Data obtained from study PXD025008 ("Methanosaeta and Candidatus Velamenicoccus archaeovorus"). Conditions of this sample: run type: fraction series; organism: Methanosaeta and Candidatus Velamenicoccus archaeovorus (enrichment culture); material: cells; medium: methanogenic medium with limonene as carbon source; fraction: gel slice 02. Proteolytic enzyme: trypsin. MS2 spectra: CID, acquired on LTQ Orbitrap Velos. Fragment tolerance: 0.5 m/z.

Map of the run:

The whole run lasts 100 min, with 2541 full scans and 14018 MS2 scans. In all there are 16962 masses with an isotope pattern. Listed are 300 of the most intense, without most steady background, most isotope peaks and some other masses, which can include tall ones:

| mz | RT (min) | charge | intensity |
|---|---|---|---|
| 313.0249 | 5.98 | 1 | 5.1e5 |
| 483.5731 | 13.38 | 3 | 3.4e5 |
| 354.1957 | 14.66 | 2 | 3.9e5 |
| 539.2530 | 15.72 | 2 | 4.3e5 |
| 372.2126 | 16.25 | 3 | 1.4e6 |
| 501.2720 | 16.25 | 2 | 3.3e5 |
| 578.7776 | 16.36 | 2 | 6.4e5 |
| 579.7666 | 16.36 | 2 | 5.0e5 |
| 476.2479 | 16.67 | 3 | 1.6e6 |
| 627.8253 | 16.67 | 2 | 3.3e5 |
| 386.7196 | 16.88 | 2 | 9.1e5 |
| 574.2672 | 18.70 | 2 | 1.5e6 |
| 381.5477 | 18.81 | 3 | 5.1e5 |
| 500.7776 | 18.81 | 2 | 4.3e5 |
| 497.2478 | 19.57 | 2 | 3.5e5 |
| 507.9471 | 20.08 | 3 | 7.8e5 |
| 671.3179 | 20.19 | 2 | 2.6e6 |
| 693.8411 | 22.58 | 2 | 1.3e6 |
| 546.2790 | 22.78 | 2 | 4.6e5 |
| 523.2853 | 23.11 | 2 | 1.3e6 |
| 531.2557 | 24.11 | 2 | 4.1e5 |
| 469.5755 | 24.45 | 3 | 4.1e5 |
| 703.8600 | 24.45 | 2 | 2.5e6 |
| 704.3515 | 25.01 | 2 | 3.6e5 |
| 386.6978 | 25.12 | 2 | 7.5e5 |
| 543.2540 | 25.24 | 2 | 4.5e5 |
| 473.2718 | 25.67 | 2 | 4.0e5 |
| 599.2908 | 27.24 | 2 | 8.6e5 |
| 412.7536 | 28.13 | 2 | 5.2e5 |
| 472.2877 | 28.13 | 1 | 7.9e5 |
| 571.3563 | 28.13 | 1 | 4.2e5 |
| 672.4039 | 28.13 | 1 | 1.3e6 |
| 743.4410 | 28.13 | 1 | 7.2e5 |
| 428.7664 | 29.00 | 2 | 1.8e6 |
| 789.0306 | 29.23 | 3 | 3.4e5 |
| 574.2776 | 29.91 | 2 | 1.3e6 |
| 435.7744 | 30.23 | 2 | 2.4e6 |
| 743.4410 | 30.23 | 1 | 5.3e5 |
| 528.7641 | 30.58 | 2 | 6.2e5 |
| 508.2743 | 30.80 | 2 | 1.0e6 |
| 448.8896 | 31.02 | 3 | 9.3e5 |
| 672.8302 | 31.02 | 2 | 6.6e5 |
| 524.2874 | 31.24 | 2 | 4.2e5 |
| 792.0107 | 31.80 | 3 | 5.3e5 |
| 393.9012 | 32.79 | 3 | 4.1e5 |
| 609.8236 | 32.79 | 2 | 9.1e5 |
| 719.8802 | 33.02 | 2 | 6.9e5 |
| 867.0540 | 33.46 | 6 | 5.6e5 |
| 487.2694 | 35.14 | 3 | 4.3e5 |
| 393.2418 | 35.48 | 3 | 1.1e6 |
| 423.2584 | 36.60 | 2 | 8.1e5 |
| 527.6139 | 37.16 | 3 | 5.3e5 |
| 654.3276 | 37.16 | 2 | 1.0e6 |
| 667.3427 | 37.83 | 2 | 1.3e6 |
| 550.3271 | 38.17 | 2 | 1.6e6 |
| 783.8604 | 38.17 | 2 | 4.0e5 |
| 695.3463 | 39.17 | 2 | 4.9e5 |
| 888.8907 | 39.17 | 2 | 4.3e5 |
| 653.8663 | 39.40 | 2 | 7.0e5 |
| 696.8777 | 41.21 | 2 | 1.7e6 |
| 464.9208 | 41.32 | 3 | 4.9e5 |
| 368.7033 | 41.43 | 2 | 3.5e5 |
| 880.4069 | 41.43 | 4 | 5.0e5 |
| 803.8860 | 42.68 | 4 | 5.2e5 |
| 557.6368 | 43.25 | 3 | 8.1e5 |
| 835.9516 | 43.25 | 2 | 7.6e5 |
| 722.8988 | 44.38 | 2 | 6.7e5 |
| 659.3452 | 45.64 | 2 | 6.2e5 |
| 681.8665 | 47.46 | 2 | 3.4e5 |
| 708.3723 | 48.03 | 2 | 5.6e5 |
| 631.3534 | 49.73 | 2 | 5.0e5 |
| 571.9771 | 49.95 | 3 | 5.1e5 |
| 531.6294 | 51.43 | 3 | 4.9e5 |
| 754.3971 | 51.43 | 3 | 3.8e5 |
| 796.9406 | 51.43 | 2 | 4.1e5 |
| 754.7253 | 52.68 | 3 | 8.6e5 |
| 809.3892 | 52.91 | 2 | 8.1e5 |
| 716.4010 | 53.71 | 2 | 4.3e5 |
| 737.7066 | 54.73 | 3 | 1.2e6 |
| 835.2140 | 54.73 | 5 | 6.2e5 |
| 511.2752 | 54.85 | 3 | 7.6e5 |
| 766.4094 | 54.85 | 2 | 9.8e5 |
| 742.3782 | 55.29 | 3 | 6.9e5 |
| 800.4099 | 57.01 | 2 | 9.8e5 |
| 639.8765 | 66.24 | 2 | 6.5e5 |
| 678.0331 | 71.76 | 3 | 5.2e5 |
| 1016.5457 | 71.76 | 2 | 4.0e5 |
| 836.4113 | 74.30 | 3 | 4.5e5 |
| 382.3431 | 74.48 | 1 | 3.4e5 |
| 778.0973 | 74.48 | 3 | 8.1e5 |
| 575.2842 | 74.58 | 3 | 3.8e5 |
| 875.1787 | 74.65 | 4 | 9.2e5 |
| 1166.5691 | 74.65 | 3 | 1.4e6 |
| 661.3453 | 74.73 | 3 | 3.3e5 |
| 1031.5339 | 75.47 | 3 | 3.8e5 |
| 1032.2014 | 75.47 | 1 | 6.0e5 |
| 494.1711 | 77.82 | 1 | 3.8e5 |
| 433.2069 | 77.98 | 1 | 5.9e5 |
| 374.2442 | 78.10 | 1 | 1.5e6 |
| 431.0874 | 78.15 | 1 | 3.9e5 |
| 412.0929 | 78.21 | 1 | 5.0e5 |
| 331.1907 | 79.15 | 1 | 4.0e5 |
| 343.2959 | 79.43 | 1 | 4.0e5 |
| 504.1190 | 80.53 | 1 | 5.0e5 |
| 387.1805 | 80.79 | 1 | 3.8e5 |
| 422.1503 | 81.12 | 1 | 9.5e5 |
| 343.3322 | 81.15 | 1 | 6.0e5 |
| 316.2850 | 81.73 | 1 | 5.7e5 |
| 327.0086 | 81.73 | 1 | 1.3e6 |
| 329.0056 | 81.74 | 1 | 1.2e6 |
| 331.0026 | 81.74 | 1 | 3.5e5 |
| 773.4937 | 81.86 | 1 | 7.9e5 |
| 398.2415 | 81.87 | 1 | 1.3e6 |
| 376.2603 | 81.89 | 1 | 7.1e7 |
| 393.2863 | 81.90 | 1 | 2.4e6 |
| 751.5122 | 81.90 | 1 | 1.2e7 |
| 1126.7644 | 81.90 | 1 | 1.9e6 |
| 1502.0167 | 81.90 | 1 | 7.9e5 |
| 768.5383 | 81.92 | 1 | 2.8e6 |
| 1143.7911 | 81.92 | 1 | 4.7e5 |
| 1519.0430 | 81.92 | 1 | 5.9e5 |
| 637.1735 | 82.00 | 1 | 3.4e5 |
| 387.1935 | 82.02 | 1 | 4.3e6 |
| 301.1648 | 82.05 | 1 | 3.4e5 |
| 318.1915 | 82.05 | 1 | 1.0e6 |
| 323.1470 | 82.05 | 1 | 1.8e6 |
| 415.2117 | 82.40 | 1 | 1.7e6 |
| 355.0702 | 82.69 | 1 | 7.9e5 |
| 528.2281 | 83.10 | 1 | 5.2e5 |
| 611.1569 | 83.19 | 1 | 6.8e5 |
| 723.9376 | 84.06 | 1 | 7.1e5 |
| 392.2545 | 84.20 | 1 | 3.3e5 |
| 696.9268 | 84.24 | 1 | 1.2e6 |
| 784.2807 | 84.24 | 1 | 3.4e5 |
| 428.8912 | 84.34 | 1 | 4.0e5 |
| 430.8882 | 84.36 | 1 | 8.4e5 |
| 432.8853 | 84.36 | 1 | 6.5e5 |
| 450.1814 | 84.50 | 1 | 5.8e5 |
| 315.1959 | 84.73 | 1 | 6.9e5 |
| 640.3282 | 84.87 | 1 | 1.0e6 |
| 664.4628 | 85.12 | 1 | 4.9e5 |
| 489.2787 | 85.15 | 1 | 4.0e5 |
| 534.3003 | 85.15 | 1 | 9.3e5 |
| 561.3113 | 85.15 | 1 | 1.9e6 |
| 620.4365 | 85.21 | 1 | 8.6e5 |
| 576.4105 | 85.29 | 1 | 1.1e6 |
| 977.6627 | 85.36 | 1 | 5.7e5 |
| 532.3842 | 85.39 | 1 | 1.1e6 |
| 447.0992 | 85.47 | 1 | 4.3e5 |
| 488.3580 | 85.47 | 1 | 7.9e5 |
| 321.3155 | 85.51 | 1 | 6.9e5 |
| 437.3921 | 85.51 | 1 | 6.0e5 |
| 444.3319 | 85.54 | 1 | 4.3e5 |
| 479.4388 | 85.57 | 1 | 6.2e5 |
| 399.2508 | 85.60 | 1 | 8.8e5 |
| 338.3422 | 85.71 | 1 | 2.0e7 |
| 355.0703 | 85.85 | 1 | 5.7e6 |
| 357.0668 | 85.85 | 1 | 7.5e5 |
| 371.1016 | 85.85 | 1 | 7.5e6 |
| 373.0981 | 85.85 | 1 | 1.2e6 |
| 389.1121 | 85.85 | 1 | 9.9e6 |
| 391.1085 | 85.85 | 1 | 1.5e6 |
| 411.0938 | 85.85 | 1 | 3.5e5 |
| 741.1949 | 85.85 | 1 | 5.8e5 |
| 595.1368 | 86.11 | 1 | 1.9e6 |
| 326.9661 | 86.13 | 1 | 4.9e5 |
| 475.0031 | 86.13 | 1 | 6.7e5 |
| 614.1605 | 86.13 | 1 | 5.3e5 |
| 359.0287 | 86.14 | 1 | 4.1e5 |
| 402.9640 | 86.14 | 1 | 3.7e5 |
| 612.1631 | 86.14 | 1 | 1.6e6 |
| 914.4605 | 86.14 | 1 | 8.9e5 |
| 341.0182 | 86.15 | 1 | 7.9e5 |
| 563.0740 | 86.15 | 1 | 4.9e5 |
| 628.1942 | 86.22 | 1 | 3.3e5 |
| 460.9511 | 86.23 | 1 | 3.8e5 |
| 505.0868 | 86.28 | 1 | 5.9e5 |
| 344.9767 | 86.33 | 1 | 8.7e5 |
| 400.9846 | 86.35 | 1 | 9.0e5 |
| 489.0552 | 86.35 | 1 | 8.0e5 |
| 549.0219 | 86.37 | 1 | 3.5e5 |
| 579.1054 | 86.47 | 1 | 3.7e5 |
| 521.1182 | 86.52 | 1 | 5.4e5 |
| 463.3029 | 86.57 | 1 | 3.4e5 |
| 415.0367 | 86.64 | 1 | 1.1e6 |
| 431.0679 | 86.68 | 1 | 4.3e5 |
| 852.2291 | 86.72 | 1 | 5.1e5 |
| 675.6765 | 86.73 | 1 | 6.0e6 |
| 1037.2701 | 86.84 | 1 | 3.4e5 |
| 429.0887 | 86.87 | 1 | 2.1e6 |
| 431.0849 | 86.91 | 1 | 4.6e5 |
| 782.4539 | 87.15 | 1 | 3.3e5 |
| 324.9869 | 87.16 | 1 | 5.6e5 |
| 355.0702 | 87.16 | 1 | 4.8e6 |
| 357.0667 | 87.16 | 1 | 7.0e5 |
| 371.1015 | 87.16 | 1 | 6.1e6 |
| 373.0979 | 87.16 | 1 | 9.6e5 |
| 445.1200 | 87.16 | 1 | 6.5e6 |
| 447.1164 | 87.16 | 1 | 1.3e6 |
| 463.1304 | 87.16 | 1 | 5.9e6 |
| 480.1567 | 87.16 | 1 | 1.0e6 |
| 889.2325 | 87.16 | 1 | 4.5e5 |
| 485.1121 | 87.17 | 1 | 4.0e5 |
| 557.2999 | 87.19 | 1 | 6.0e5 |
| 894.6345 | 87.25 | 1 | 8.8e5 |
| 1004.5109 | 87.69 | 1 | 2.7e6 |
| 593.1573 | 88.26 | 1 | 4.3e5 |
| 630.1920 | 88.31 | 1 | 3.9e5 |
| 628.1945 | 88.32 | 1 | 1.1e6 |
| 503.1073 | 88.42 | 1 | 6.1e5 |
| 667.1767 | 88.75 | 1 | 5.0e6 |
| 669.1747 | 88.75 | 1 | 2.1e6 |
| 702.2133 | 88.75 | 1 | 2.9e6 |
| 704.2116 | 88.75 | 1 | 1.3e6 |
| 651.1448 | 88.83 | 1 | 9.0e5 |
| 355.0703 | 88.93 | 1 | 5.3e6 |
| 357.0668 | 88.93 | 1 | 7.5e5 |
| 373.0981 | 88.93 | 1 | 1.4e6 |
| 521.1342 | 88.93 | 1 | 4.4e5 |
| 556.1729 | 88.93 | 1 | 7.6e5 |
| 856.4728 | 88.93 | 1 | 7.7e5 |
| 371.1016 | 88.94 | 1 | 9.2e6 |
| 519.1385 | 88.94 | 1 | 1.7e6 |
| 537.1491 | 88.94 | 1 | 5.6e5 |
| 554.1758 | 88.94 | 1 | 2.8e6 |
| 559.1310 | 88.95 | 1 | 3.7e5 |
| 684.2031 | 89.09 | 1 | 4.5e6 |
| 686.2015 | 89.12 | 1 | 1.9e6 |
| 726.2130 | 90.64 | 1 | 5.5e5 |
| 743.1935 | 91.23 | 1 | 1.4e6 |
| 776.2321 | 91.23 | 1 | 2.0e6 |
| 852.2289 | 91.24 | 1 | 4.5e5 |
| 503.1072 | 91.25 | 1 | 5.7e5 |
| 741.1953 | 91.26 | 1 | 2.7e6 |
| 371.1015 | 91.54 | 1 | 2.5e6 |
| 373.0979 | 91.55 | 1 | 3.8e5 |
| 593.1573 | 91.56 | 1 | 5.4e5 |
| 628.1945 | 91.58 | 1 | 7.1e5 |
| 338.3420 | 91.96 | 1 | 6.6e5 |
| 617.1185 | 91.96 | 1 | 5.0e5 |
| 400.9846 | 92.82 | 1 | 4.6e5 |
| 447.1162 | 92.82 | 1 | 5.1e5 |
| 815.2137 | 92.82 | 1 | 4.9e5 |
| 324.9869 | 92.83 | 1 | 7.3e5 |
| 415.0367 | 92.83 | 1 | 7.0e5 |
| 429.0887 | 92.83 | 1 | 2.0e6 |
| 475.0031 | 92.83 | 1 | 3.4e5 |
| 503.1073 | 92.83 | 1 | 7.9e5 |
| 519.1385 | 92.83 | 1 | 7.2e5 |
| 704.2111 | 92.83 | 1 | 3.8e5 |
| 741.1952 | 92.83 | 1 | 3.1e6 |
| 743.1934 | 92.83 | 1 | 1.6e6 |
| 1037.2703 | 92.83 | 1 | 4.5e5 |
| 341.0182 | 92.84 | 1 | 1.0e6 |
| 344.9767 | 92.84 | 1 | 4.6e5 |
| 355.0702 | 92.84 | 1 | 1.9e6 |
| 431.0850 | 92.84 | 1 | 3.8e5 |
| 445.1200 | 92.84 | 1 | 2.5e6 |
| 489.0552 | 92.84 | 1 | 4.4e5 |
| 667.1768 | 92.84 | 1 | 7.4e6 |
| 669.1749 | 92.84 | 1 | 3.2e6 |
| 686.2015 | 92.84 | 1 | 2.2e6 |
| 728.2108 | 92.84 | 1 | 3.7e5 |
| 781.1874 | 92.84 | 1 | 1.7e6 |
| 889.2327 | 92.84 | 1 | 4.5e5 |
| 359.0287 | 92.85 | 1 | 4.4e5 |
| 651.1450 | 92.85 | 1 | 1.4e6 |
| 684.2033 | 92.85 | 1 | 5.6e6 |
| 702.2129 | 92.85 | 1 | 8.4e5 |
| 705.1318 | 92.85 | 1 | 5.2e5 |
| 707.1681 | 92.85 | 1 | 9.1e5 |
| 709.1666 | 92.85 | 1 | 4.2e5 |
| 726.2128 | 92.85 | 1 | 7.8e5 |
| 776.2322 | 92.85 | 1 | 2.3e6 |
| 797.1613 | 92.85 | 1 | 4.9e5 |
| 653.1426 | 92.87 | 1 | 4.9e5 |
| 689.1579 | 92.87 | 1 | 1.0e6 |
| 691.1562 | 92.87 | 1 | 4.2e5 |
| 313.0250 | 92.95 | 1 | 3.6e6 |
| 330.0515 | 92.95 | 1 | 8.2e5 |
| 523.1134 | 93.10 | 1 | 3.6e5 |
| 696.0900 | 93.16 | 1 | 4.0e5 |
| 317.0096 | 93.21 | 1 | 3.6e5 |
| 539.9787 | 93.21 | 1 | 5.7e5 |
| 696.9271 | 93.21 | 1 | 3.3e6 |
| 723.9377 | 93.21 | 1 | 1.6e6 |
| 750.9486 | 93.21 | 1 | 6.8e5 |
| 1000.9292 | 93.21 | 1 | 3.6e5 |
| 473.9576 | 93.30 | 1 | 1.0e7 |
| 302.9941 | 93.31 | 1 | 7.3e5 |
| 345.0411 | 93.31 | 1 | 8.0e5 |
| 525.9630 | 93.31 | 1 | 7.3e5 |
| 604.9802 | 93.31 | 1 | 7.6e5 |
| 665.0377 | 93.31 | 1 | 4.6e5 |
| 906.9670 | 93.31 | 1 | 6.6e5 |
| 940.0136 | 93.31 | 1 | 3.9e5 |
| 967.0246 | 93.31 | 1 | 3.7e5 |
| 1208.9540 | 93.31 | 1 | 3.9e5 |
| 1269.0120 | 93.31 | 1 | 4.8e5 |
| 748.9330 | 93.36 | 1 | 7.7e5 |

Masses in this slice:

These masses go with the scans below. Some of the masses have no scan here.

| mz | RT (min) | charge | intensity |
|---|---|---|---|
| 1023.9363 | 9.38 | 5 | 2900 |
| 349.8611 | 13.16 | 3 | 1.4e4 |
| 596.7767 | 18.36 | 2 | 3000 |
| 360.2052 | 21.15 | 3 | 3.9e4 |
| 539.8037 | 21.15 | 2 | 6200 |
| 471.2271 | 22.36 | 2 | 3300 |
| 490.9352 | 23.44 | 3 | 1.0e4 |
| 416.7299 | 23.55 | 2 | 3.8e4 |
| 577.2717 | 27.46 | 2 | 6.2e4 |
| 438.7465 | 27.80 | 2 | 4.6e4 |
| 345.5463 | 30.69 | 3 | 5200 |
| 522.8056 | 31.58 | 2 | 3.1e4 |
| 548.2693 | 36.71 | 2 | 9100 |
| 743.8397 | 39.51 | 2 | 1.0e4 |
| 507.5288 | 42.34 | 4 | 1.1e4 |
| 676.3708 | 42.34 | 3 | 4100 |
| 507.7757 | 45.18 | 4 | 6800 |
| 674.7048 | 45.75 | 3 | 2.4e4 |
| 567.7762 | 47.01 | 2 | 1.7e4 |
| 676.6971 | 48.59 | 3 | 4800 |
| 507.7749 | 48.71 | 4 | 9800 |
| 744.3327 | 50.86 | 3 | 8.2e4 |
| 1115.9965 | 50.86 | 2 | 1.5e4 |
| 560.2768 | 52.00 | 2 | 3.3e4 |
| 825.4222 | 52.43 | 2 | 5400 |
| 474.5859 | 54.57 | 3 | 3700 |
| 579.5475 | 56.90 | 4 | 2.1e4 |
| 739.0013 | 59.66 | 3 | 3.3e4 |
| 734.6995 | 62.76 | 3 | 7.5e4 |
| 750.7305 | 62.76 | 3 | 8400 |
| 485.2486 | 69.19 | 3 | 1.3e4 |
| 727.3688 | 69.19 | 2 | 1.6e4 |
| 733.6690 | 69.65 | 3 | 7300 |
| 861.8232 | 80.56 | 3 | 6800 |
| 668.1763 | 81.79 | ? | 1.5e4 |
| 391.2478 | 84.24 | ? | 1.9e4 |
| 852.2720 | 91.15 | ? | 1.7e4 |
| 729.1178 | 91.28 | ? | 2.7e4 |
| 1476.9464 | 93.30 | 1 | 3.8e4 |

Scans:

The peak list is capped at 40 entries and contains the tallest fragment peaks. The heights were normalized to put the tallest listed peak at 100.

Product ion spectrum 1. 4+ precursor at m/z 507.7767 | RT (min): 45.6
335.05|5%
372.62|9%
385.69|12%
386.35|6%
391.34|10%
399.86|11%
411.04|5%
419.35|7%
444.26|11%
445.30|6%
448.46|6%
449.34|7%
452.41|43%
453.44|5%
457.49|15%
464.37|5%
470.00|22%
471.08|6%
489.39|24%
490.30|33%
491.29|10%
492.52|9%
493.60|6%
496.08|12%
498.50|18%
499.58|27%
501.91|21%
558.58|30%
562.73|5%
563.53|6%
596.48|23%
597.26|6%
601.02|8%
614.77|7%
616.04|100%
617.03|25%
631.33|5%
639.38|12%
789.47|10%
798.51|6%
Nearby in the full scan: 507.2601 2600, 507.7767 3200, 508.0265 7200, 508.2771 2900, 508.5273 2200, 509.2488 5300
Peptide matches:
1. IKLN(deam)DNVDIVGM(ox)RPEIGK	60%
2. IKLNDN(deam)VDIVGM(ox)RPEIGK	35%
Too few site-determining ions to place the modification firmly.
Fragment ions for the first candidate:
399.86,b7++
444.26,y12+++
452.41,y8++ or b4-H2O
457.49,b8++
496.08,b13+++
501.91,y9++
558.58,y10++
563.53,b10++
596.48,y16+++
616.04,y11++
639.38,y17+++
798.51,b7

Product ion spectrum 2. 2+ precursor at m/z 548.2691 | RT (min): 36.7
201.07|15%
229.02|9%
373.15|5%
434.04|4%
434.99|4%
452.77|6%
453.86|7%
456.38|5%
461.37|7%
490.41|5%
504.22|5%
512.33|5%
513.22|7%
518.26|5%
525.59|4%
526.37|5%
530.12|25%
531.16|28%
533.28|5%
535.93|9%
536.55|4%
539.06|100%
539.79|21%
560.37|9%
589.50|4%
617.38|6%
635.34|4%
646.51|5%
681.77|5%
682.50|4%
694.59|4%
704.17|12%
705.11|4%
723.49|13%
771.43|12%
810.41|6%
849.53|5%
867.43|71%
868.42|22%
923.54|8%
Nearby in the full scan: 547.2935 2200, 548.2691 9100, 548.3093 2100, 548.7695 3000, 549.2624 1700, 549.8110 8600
Peptide matches:
1. DIGSYVNEAK	99%
Fragment ions:
201.07,a2 or y2-NH3
229.02,b2
373.15,b4
461.37,y4
518.26,b5-H2O
539.06,prec-H2O++
560.37,y5
617.38,b6-H2O
635.34,b6
723.49,y6
810.41,y7
849.53,y8-H2O
867.43,y8
868.42,y8 isotope

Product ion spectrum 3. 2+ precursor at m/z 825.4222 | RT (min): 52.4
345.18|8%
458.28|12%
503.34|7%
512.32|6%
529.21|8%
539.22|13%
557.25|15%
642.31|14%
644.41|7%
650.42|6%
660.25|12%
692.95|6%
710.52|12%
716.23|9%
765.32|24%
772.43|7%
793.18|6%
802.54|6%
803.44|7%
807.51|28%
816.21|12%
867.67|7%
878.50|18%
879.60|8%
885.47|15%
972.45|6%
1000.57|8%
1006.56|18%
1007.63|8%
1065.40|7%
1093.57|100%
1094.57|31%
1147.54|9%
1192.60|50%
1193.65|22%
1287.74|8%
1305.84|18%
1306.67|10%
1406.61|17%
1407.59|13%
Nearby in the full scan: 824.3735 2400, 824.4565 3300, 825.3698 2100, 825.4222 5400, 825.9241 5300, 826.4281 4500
Peptide matches:
1. TGGEIVSQLDFSATPK	99%
Fragment ions:
458.28,b5
503.34,y5
529.21,a6
539.22,b6-H2O
557.25,b6
644.41,b7
650.42,y6
765.32,y7
772.43,b8
816.21,prec-H2O++
878.50,y8
879.60,y8 isotope
885.47,b9
972.45,a10
1000.57,b10
1006.56,y9
1007.63,y9 isotope
1093.57,y10
1094.57,y10 isotope
1147.54,b11
1192.60,y11
1193.65,y11 isotope
1287.74,y12-H2O
1305.84,y12
1306.67,y12 isotope
1406.61,b14
1407.59,b14 isotope

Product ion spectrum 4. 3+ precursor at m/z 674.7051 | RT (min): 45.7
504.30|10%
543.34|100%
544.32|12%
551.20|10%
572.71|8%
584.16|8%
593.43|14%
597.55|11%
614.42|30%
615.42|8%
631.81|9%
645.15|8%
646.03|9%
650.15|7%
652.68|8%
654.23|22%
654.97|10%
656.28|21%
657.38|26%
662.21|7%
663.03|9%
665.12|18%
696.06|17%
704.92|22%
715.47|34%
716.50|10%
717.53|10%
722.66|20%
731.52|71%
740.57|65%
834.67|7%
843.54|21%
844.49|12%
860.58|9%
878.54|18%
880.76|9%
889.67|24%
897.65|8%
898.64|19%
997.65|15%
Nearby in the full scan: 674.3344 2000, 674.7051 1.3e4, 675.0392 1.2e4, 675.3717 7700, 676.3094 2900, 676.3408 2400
Peptide matches:
1. IIQDNKVSVFYTAPTAVR	99%
Fragment ions:
543.34,y5
544.32,y5 isotope
572.71,b10++
614.42,y6
615.42,y6 isotope
696.06,b12-H2O++
704.92,b12++
715.47,y7
716.50,y7 isotope
731.52,b13-H2O++
740.57,b13++
834.67,y15++
878.54,y8
898.64,y16++ or b8
997.65,b9

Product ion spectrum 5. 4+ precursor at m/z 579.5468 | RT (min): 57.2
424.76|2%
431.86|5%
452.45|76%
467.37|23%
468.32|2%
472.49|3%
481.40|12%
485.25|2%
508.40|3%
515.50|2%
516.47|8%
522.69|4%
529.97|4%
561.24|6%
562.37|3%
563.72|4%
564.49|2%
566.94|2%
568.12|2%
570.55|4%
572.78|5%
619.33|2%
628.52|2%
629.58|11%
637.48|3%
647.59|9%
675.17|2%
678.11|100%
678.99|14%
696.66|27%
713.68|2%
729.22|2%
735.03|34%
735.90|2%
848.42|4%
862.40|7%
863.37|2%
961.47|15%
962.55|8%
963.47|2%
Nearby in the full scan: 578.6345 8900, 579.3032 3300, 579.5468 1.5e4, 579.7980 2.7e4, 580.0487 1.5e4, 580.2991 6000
Peptide matches:
1. IDM(ox)GGEKDVPLISAHVESVFR	99%
Fragment ions:
431.86,b8++
452.45,y12+++
481.40,b9++
508.40,y4
516.47,y9++
529.97,b10++
572.78,y10++
619.33,b6
629.58,y11++
637.48,y5
647.59,y18+++
678.11,y12++
696.66,y19+++
735.03,y20+++
862.40,b8
863.37,b8 isotope
961.47,b9
962.55,b9 isotope

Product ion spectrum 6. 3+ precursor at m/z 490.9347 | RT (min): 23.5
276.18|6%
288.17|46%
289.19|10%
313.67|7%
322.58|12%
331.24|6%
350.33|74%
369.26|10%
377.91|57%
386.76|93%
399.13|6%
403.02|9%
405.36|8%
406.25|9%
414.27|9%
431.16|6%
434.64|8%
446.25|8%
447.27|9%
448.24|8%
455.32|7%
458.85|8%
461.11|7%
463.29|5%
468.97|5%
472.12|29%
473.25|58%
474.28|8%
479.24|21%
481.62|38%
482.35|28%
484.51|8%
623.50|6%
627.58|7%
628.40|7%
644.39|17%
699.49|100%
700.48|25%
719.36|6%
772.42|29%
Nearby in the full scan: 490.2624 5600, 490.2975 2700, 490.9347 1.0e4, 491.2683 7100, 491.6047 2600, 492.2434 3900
Peptide matches:
1. ERGETAQPIAASIK	50%
Fragment ions:
350.33,y7++
377.91,b7-H2O++
386.76,b7++
405.36,y8-H2O++
414.27,y8++
455.32,b4-NH3
472.12,b4
644.39,b6
699.49,y7
700.48,y7 isotope
772.42,b7

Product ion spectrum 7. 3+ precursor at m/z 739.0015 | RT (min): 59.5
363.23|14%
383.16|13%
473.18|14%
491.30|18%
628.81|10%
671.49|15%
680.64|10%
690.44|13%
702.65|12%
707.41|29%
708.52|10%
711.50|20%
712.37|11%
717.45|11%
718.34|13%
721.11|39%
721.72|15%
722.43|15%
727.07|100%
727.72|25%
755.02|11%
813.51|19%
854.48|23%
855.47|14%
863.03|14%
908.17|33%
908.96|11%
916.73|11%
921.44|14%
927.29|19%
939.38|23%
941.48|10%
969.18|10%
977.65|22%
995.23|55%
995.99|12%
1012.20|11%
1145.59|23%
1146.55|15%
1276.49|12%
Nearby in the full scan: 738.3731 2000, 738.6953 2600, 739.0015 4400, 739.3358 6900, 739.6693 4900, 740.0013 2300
Peptide matches:
1. GPNNPGGISFGFMSDM(ox)VQTSR	85%
Fragment ions:
363.23,y3
383.16,b4
491.30,y4
628.81,y11-H2O++
690.44,b8-NH3
707.41,b8
708.52,b8 isotope
711.50,y12++
755.02,y13++
813.51,b16++
863.03,b17++
908.17,y17-H2O++
921.44,y8-H2O
939.38,y8
941.48,b10
977.65,b19++
1012.20,b20-H2O++
1145.59,b12
1146.55,b12 isotope
1276.49,b13

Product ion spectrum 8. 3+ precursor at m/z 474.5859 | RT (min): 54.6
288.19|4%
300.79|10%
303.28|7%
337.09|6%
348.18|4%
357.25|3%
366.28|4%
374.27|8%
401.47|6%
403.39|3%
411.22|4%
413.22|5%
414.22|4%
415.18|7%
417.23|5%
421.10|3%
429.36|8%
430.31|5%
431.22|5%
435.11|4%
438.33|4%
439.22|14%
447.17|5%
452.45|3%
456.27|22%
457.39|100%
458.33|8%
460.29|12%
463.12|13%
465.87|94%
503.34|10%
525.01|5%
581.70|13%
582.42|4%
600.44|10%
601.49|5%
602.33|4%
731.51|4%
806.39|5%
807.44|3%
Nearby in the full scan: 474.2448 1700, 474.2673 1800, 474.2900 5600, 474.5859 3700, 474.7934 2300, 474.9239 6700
Peptide matches:
1. IEYITADLELNK	90%
Fragment ions:
366.28,y6++
374.27,y3
452.45,y8++
460.29,b8++
503.34,y4
581.70,b10++ or y10-H2O++
731.51,y6
806.39,b7

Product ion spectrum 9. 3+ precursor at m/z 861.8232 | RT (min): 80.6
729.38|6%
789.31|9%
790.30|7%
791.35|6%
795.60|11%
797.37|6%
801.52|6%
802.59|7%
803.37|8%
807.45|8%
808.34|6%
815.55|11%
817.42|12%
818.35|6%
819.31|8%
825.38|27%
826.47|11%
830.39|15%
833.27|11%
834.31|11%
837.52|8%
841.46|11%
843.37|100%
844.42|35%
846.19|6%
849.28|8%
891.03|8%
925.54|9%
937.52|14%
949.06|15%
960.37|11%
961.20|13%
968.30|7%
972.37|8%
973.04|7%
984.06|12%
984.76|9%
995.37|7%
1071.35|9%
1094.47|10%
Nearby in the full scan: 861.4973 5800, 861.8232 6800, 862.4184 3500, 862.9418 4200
Peptide matches: no confident match

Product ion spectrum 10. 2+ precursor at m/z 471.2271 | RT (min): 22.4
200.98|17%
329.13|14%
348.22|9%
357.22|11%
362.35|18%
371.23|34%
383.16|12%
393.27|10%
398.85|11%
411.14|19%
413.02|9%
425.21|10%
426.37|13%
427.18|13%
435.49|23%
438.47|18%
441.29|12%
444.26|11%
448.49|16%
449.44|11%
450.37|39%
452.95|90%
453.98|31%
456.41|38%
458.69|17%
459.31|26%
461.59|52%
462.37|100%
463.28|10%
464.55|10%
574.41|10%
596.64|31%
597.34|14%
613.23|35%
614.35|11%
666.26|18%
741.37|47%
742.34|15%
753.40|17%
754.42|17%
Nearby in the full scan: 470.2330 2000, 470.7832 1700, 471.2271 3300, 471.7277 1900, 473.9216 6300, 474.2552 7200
Peptide matches:
1. AEQYFQR	90%
Fragment ions:
200.98,b2
329.13,b3
371.23,y5++
450.37,y3
462.37,prec-H2O++
613.23,y4
614.35,y4 isotope
741.37,y5
742.34,y5 isotope

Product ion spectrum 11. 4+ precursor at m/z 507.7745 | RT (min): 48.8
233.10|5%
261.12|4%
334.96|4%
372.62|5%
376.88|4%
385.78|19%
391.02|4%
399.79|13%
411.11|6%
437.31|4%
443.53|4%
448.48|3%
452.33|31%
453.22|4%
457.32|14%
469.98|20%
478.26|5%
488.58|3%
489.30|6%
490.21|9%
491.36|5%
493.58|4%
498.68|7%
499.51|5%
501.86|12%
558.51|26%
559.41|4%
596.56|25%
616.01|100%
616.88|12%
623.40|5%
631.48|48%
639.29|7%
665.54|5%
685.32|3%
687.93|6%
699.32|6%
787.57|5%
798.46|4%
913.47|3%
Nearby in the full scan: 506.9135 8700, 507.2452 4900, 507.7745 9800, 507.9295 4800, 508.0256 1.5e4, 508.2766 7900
Peptide matches:
1. IKLN(deam)DNVDIVGM(ox)RPEIGK	60%
2. IKLNDN(deam)VDIVGM(ox)RPEIGK	30%
Too few site-determining ions to place the modification firmly.
Fragment ions for the first candidate:
399.79,b7++
452.33,y8++ or b4-H2O
457.32,b8++
469.98,b4
501.86,y9++
558.51,y10++
596.56,y16+++
616.01,y11++
798.46,b7
913.47,b8

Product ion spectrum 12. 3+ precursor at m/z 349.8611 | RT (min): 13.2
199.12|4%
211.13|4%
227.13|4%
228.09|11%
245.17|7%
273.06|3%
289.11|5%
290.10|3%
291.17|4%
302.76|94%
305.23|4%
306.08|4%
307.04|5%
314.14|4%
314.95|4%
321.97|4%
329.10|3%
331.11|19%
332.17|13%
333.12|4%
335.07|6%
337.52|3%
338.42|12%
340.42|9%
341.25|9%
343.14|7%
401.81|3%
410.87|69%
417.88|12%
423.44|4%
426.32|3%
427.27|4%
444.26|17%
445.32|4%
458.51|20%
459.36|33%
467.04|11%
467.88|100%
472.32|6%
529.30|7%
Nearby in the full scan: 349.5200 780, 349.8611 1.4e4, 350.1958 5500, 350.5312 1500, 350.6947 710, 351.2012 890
Peptide matches:
1. INTDDKTLK	80%
Fragment ions:
228.09,b2
302.76,y5++
329.10,b3
410.87,y7++
444.26,b4
445.32,b4 isotope
467.88,y8++

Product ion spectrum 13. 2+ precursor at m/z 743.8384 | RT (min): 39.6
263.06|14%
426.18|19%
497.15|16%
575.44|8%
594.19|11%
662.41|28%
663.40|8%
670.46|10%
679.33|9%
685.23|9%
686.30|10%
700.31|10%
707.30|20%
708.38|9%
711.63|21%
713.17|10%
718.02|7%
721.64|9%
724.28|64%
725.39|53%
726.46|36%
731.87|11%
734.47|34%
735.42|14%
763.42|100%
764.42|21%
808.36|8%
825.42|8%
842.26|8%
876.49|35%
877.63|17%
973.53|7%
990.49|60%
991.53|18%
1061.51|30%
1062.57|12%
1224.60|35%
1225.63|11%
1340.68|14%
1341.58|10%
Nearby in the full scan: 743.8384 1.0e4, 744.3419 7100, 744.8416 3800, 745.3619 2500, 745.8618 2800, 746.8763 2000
Peptide matches:
1. DM(ox)YANITSEDAIK	99%
Fragment ions:
263.06,b2
426.18,b3
497.15,b4
575.44,y5
594.19,b5-NH3
662.41,y6
663.40,y6 isotope
686.30,y12++
707.30,b6-NH3
708.38,b6-NH3 isotope
724.28,b6
734.47,prec-H2O++
763.42,y7
764.42,y7 isotope
808.36,b7-NH3
825.42,b7
876.49,y8
877.63,y8 isotope
973.53,y9-NH3
990.49,y9
991.53,y9 isotope
1061.51,y10
1062.57,y10 isotope
1224.60,y11
1225.63,y11 isotope
1340.68,b12
1341.58,b12 isotope

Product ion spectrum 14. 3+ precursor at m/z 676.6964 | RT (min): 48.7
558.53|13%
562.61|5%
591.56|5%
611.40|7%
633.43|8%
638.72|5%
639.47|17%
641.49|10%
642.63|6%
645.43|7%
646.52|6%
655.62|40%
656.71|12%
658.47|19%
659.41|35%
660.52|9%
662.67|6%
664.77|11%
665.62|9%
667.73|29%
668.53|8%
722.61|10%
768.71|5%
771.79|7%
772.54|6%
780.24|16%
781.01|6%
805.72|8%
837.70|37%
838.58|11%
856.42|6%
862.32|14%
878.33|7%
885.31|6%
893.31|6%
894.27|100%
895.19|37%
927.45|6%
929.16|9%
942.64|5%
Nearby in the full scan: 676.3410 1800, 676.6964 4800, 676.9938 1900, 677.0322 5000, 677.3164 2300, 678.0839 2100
Peptide matches:
1. IKLNDN(deam)VDIVGM(ox)RPEIGK	30%
2. IKLN(deam)DNVDIVGM(ox)RPEIGK	25%
Too few site-determining ions to place the modification firmly.
Fragment ions for the first candidate:
558.53,y10++
837.70,y15++
856.42,b15++
894.27,y16++

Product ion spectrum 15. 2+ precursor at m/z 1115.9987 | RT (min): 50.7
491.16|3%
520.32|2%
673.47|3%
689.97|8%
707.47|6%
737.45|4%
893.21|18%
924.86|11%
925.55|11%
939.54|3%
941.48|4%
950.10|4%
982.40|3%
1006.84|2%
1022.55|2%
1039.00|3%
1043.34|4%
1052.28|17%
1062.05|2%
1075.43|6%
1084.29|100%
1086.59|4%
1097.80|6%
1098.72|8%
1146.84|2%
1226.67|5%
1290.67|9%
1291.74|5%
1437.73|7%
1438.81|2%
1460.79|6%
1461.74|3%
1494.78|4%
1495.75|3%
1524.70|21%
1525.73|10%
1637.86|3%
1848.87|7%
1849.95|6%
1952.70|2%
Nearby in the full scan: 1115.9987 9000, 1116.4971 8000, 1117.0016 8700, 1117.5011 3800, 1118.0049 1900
Compared with scan 7, this peptide measures about 16.00 Da heavier. Shared peaks include scan 7's b8, b10 and y8.
Peptide matches:
1. GPNNPGGISFGFM(ox)SDM(ox)VQTSR	99%
Fragment ions:
520.32,b6-NH3
707.47,b8
737.45,y6
924.86,y17++
939.54,y8
941.48,b10
1039.00,y19++
1086.59,y9
1290.67,y11
1291.74,y11 isotope
1437.73,y12
1438.81,y12 isotope
1494.78,b15
1495.75,b15 isotope
1524.70,y13
1525.73,y13 isotope
1637.86,y14
1848.87,y17
1849.95,y17 isotope

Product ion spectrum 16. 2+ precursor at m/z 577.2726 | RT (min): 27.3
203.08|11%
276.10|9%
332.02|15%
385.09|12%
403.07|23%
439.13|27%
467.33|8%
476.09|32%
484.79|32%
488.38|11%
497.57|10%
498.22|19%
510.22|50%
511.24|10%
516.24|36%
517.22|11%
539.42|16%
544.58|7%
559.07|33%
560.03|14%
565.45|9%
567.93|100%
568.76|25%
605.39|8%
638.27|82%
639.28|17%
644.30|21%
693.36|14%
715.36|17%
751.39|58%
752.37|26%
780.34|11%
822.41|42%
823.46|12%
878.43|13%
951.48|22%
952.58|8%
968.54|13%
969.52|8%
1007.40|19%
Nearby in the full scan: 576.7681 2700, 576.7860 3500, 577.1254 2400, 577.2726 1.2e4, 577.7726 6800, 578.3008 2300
Peptide matches:
1. SDEALQAYEK	99%
Fragment ions:
203.08,b2
276.10,y2
332.02,b3
385.09,b4-H2O
403.07,b4
439.13,y3
467.33,y8-H2O++
476.09,y8++
498.22,b5-H2O
510.22,y4
511.24,y4 isotope
516.24,b5
517.22,b5 isotope
567.93,prec-H2O++
638.27,y5
639.28,y5 isotope
644.30,b6
715.36,b7
751.39,y6
752.37,y6 isotope
822.41,y7
823.46,y7 isotope
878.43,b8
951.48,y8
952.58,y8 isotope
1007.40,b9

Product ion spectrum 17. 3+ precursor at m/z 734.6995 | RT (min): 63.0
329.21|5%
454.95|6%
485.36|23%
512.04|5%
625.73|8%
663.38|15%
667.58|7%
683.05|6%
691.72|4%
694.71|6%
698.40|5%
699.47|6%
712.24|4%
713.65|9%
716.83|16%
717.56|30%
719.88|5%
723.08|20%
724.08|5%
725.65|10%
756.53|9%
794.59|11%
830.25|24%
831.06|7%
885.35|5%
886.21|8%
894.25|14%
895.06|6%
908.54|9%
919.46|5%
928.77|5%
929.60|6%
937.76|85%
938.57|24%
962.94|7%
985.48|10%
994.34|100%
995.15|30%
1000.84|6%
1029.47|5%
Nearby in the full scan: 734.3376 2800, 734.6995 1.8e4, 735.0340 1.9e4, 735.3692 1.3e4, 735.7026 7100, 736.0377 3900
Peptide matches:
1. SQLSQFM(ox)DQVNPLAELTHK	99%
Fragment ions:
329.21,b3
454.95,y8++
512.04,y9++
663.38,a6 or y17+++
683.05,y12++
698.40,y6
756.53,y13++
830.25,y14++
894.25,y15++
908.54,y8
937.76,y16++
985.48,y17-NH3++ or y17-H2O++
994.34,y17++

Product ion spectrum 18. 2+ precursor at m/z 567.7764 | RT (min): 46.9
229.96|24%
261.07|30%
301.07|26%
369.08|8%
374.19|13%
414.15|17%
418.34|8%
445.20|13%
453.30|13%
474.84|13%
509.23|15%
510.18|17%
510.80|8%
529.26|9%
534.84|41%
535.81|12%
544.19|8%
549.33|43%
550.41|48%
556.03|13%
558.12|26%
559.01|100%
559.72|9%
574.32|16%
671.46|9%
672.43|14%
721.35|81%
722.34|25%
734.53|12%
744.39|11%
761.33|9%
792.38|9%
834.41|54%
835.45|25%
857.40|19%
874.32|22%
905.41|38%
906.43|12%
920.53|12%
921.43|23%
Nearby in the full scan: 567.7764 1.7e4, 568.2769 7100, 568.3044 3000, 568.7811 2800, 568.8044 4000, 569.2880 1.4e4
Peptide matches:
1. DNALM(ox)EALGGK	99%
Fragment ions:
229.96,b2
261.07,y3
301.07,b3
374.19,y4
414.15,b4
445.20,y5
453.30,y9++
510.18,y10++
544.19,b5-NH3
559.01,prec-H2O++
574.32,y6
721.35,y7
722.34,y7 isotope
761.33,b7
834.41,y8
835.45,y8 isotope
857.40,b8-NH3
874.32,b8
905.41,y9
906.43,y9 isotope

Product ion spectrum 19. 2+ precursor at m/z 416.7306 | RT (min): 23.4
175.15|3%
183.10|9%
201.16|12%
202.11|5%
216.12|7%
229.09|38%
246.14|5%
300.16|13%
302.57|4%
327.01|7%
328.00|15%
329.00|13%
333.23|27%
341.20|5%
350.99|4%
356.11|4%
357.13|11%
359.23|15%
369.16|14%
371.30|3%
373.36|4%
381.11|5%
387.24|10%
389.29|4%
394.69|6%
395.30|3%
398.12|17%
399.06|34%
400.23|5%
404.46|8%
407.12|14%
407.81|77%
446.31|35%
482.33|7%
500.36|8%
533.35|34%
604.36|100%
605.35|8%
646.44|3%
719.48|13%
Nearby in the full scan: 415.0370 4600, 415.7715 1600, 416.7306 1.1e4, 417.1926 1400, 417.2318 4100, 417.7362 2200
Peptide matches:
1. LDASLSAR	99%
Fragment ions:
175.15,y1
201.16,a2
229.09,b2
246.14,y2
300.16,b3
333.23,y3
359.23,a4
369.16,b4-H2O
387.24,b4
407.81,prec-H2O++
446.31,y4
482.33,b5-H2O
500.36,b5
533.35,y5
604.36,y6
605.35,y6 isotope
719.48,y7

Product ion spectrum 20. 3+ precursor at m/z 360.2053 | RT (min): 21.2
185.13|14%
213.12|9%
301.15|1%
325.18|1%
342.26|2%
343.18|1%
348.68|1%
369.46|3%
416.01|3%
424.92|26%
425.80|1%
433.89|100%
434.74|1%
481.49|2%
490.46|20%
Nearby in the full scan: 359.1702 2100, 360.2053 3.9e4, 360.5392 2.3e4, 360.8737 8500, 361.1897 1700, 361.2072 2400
Peptide matches:
1. VIELNHTPR	90%
Fragment ions:
185.13,a2
213.12,b2
342.26,b3
369.46,y6++
424.92,y7-H2O++
433.89,y7++
490.46,y8++

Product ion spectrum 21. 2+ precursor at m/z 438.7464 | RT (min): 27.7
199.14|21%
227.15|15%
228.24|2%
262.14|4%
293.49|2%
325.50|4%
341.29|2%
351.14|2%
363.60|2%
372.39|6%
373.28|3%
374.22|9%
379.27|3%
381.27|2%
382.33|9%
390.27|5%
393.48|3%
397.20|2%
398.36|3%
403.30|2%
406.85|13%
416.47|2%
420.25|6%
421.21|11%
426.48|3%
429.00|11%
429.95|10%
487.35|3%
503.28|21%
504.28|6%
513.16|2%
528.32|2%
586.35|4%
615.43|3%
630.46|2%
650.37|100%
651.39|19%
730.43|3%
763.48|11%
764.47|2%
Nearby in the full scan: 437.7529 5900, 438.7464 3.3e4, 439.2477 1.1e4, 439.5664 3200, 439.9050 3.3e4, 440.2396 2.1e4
Peptide matches:
1. LLM(ox)IQDK	99%
Fragment ions:
199.14,a2
227.15,b2
262.14,y2
374.22,b3
382.33,y6++
390.27,y3
487.35,b4
503.28,y4
504.28,y4 isotope
615.43,b5
650.37,y5
651.39,y5 isotope
730.43,b6
763.48,y6
764.47,y6 isotope

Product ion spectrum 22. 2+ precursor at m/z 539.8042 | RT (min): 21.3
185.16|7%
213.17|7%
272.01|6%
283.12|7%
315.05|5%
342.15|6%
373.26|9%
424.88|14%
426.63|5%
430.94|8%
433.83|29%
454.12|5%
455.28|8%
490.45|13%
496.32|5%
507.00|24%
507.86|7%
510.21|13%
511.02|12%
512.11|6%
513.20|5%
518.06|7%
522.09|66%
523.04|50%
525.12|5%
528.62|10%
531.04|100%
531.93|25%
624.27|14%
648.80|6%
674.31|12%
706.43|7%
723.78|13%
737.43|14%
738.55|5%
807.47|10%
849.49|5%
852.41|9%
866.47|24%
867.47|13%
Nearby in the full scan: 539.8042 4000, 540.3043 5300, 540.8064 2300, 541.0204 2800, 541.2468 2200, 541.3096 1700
Same neutral mass as scan 20, at another charge and at about the same time. Recurring here: scan 20's b2, b3, y7++ and y8++.
Peptide matches:
1. VIELNHTPR	99%
Fragment ions:
185.16,a2
213.17,b2
342.15,b3
373.26,y3
424.88,y7-H2O++
433.83,y7++
455.28,b4
490.45,y8++
510.21,y4
531.04,prec-H2O++
624.27,y5
706.43,b6
737.43,y6
738.55,y6 isotope
807.47,b7
849.49,y7-NH3
866.47,y7
867.47,y7 isotope

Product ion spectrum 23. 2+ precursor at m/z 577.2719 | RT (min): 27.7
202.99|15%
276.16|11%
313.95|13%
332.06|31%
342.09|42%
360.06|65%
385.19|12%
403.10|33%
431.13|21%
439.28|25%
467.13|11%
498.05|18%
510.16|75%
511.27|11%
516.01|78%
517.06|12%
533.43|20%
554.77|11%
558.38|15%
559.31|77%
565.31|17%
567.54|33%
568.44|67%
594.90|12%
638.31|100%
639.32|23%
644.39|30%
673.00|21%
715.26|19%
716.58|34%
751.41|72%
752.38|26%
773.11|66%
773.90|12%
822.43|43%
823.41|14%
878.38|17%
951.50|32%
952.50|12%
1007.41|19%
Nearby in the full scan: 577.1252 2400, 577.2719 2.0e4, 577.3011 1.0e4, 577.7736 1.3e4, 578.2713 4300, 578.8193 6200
Same precursor as scan 16 and at about the same time. The peaks in common include scan 16's b9, y2, y3, y4, y5, y6, y7 and y8.
Peptide matches:
1. SDEALQAYEK	99%
Fragment ions:
202.99,b2
276.16,y2
332.06,b3
385.19,b4-H2O
403.10,b4
439.28,y3
510.16,y4
511.27,y4 isotope
568.44,prec-H2O++
638.31,y5
639.32,y5 isotope
644.39,b6
715.26,b7
751.41,y6
752.38,y6 isotope
822.43,y7
823.41,y7 isotope
878.38,b8
951.50,y8
952.50,y8 isotope
1007.41,b9

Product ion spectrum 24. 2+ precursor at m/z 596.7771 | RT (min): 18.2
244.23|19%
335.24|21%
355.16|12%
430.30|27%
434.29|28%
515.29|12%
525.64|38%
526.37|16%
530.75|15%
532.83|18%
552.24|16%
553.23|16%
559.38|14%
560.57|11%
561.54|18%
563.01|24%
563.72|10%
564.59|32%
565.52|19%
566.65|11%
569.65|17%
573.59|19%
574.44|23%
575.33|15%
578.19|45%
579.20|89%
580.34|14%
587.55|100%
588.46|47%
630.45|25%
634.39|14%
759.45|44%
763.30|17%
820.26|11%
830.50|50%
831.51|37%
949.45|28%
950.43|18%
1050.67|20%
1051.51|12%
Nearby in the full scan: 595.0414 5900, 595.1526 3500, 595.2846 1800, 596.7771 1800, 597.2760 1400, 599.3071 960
Peptide matches:
1. AAGYAEAEGEPK	99%
Fragment ions:
244.23,y2
335.24,a4
430.30,y4
434.29,b5
525.64,y10++
559.38,y5
561.54,y11++
587.55,prec-H2O++
630.45,y6
634.39,b7
759.45,y7
763.30,b8
830.50,y8
949.45,b10
950.43,b10 isotope
1050.67,y10
1051.51,y10 isotope

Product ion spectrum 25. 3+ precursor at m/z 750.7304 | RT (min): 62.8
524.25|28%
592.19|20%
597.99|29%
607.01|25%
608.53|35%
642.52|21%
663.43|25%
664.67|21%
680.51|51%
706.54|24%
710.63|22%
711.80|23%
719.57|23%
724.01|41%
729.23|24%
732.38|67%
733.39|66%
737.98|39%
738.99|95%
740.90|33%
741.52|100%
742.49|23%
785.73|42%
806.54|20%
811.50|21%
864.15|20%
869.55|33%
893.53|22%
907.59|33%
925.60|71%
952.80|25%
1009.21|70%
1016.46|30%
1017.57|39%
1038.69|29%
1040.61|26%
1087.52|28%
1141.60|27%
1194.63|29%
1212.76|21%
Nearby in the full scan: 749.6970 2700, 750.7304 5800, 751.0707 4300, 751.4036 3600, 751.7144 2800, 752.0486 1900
Peptide matches:
1. KLVDAGLDIIATDNTAEYLSK	99%
Fragment ions:
607.01,y11++
663.43,y12++ or b13++
806.54,b16++
811.50,y7
907.59,b9-H2O
925.60,b9 or y8
952.80,b18++
1009.21,b19++
1038.69,b10
1040.61,y9
1141.60,y10
1194.63,y11-H2O
1212.76,y11

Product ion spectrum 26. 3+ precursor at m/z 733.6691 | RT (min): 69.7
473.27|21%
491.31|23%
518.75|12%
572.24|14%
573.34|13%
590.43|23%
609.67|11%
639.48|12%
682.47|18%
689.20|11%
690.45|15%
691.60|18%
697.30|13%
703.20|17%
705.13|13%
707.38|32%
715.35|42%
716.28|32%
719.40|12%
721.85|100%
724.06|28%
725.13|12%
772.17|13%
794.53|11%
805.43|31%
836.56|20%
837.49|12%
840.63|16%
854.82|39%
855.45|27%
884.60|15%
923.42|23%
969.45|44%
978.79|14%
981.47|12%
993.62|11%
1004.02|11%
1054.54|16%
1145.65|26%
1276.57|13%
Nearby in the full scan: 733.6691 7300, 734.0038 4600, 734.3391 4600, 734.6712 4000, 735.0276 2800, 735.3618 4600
Against scan 7, this peptide measures about 16.00 Da lighter. The peaks in common include scan 7's b8, b12, b13 and y4. Moved by the same mass, divided by the ion's charge: scan 7's b16++ to 805.43, b17++ to 854.82, b19++ to 969.45, y8 to 923.42.
Peptide matches:
1. GPNNPGGISFGFMSDMVQTSR	90%
Fragment ions:
491.31,y4
590.43,y5
682.47,b14++
690.45,b8-NH3
707.38,b8
794.53,b9 or y14-H2O++
805.43,b16++
836.56,y7
837.49,y7 isotope
854.82,b17++
923.42,y8
969.45,b19++
1004.02,b20-H2O++
1054.54,y9
1145.65,b12
1276.57,b13

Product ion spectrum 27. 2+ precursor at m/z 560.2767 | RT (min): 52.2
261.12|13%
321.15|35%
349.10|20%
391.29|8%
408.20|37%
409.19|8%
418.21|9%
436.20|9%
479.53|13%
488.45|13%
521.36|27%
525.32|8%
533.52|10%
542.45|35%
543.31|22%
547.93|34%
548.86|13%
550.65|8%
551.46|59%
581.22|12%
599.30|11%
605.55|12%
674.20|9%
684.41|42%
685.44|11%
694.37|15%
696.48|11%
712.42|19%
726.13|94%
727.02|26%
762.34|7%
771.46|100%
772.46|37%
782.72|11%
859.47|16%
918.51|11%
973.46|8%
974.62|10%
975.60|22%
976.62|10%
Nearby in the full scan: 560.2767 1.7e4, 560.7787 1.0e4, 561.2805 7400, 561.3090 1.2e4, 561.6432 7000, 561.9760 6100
Peptide matches:
1. SGGFSYLFNK	99%
Fragment ions:
261.12,y2
349.10,b4
391.29,y3-NH3
408.20,y3
409.19,y3 isotope
418.21,b5-H2O
436.20,b5
488.45,y8++
521.36,y4
551.46,prec-H2O++
581.22,b6-H2O
599.30,b6
684.41,y5
685.44,y5 isotope
694.37,b7-H2O
712.42,b7
771.46,y6
772.46,y6 isotope
859.47,b8
918.51,y7
973.46,b9
975.60,y8
976.62,y8 isotope

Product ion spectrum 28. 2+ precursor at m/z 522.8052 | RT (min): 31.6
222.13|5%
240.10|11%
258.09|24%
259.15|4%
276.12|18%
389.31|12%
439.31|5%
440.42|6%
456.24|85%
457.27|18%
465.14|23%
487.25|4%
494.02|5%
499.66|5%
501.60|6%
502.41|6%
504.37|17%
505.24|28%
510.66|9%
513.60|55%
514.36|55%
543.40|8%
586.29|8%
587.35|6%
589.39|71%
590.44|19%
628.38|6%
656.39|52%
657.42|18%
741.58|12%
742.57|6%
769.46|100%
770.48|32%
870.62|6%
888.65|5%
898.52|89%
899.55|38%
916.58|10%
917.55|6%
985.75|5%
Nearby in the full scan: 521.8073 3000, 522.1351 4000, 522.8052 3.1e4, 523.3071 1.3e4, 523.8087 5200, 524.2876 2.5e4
Peptide matches:
1. RLADSLLEK	99%
Fragment ions:
258.09,y2-H2O
276.12,y2
389.31,y3
439.31,b4-NH3
456.24,b4
457.27,b4 isotope
502.41,y4
513.60,prec-H2O++
543.40,b5
589.39,y5
590.44,y5 isotope
628.38,a6
656.39,b6
657.42,b6 isotope
741.58,a7
769.46,b7
770.48,b7 isotope
888.65,y8
898.52,b8
899.55,b8 isotope

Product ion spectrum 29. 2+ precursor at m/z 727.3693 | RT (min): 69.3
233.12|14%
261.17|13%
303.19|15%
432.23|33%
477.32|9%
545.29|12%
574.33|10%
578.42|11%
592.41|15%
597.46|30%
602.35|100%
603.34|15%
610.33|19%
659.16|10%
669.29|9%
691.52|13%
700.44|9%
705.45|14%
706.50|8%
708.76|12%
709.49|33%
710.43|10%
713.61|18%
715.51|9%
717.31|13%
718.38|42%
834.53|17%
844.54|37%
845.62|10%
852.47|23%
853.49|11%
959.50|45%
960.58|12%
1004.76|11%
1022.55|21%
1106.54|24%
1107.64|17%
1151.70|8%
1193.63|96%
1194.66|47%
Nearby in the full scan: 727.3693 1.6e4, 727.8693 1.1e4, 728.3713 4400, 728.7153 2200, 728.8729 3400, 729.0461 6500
Peptide matches:
1. FISFDLEGLEQR	99%
Fragment ions:
233.12,a2
261.17,b2
303.19,y2
432.23,y3
477.32,b4-H2O
545.29,y4
592.41,b5-H2O
597.46,y10++
602.35,y5
603.34,y5 isotope
610.33,b5
705.45,b6-H2O
706.50,b6-H2O isotope
718.38,prec-H2O++
844.54,y7
845.62,y7 isotope
852.47,b7
853.49,b7 isotope
959.50,y8
960.58,y8 isotope
1022.55,b9
1106.54,y9
1107.64,y9 isotope
1151.70,b10
1193.63,y10
1194.66,y10 isotope

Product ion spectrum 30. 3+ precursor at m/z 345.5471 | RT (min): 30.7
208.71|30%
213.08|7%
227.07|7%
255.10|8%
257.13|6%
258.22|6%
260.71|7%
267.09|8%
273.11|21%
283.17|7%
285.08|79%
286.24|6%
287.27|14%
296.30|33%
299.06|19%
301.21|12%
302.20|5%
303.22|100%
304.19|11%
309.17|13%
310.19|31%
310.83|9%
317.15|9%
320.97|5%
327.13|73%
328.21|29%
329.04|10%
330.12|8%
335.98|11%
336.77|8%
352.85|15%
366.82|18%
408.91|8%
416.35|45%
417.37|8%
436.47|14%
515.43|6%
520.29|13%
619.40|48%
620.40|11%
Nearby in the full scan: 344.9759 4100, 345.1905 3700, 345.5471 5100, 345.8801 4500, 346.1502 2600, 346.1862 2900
Peptide matches:
1. YKVEVIGVK	95%
Fragment ions:
208.71,y4++
258.22,y5++
260.71,b4++
301.21,b5-H2O++
303.22,y3
310.19,b5++
366.82,b6++
416.35,y4
417.37,y4 isotope
515.43,y5
520.29,b4
619.40,b5
620.40,b5 isotope

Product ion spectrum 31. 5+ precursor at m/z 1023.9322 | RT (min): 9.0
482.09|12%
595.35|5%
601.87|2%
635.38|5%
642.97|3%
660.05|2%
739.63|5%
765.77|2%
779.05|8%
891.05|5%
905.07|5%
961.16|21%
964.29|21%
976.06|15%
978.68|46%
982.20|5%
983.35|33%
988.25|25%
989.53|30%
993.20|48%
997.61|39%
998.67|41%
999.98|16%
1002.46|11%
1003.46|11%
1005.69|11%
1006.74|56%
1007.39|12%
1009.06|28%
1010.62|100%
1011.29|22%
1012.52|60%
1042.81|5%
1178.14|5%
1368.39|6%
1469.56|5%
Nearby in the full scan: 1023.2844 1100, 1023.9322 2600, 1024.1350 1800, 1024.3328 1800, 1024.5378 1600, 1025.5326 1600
Peptide matches: none found

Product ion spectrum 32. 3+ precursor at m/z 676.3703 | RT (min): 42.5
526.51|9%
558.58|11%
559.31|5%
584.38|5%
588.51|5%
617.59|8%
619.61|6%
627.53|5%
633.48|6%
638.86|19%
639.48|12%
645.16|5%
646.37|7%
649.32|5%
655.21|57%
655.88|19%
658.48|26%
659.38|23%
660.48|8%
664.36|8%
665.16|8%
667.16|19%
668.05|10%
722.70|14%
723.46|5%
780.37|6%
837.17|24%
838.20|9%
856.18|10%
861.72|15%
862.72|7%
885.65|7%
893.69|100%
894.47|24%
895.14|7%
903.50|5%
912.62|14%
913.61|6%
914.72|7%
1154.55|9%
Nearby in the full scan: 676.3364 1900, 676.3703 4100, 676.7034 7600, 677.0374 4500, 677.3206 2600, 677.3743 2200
Peptide matches:
1. IKLNDNVDIVGM(ox)RPEIGK	90%
Fragment ions:
558.58,y10++ or y15+++
584.38,b5
638.86,y17+++
655.88,b12-H2O++
665.16,b12++ or y12++
722.70,y13++
837.17,y15++
856.18,b15++
893.69,y16++
903.50,y8
912.62,b16++ or b8

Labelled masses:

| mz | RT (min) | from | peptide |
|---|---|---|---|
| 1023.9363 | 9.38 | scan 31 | unlabelled |
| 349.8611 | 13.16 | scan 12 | INTDDKTLK (uncertain) |
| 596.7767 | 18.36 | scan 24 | AAGYAEAEGEPK |
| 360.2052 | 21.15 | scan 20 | VIELNHTPR |
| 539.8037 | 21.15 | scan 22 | VIELNHTPR |
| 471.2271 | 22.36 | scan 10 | AEQYFQR |
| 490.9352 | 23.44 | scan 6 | ERGETAQPIAASIK (uncertain) |
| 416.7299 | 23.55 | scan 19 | LDASLSAR |
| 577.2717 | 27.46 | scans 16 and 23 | SDEALQAYEK |
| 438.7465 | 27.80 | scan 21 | LLM(ox)IQDK |
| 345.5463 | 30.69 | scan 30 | YKVEVIGVK |
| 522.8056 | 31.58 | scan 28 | RLADSLLEK |
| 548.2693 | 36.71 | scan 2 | DIGSYVNEAK |
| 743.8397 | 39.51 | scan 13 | DM(ox)YANITSEDAIK |
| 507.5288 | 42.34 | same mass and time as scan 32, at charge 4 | IKLNDNVDIVGM(ox)RPEIGK |
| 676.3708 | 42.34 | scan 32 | IKLNDNVDIVGM(ox)RPEIGK |
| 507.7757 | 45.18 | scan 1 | IKLN(deam)DNVDIVGM(ox)RPEIGK (site uncertain) |
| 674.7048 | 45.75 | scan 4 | IIQDNKVSVFYTAPTAVR |
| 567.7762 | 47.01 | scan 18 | DNALM(ox)EALGGK |
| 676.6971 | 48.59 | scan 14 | IKLNDN(deam)VDIVGM(ox)RPEIGK (only a guess) |
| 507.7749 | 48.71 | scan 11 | IKLN(deam)DNVDIVGM(ox)RPEIGK (site uncertain) |
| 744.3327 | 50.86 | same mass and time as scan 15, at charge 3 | GPNNPGGISFGFM(ox)SDM(ox)VQTSR |
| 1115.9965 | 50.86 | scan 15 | GPNNPGGISFGFM(ox)SDM(ox)VQTSR |
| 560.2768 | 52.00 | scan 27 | SGGFSYLFNK |
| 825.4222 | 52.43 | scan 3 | TGGEIVSQLDFSATPK |
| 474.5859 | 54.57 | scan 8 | IEYITADLELNK |
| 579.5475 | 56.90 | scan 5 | IDM(ox)GGEKDVPLISAHVESVFR |
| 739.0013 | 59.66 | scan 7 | GPNNPGGISFGFMSDM(ox)VQTSR |
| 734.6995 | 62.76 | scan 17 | SQLSQFM(ox)DQVNPLAELTHK |
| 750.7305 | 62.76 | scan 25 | KLVDAGLDIIATDNTAEYLSK |
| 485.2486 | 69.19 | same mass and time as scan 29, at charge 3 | FISFDLEGLEQR |
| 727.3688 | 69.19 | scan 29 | FISFDLEGLEQR |
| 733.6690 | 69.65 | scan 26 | GPNNPGGISFGFMSDMVQTSR |
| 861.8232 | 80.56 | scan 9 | unlabelled |
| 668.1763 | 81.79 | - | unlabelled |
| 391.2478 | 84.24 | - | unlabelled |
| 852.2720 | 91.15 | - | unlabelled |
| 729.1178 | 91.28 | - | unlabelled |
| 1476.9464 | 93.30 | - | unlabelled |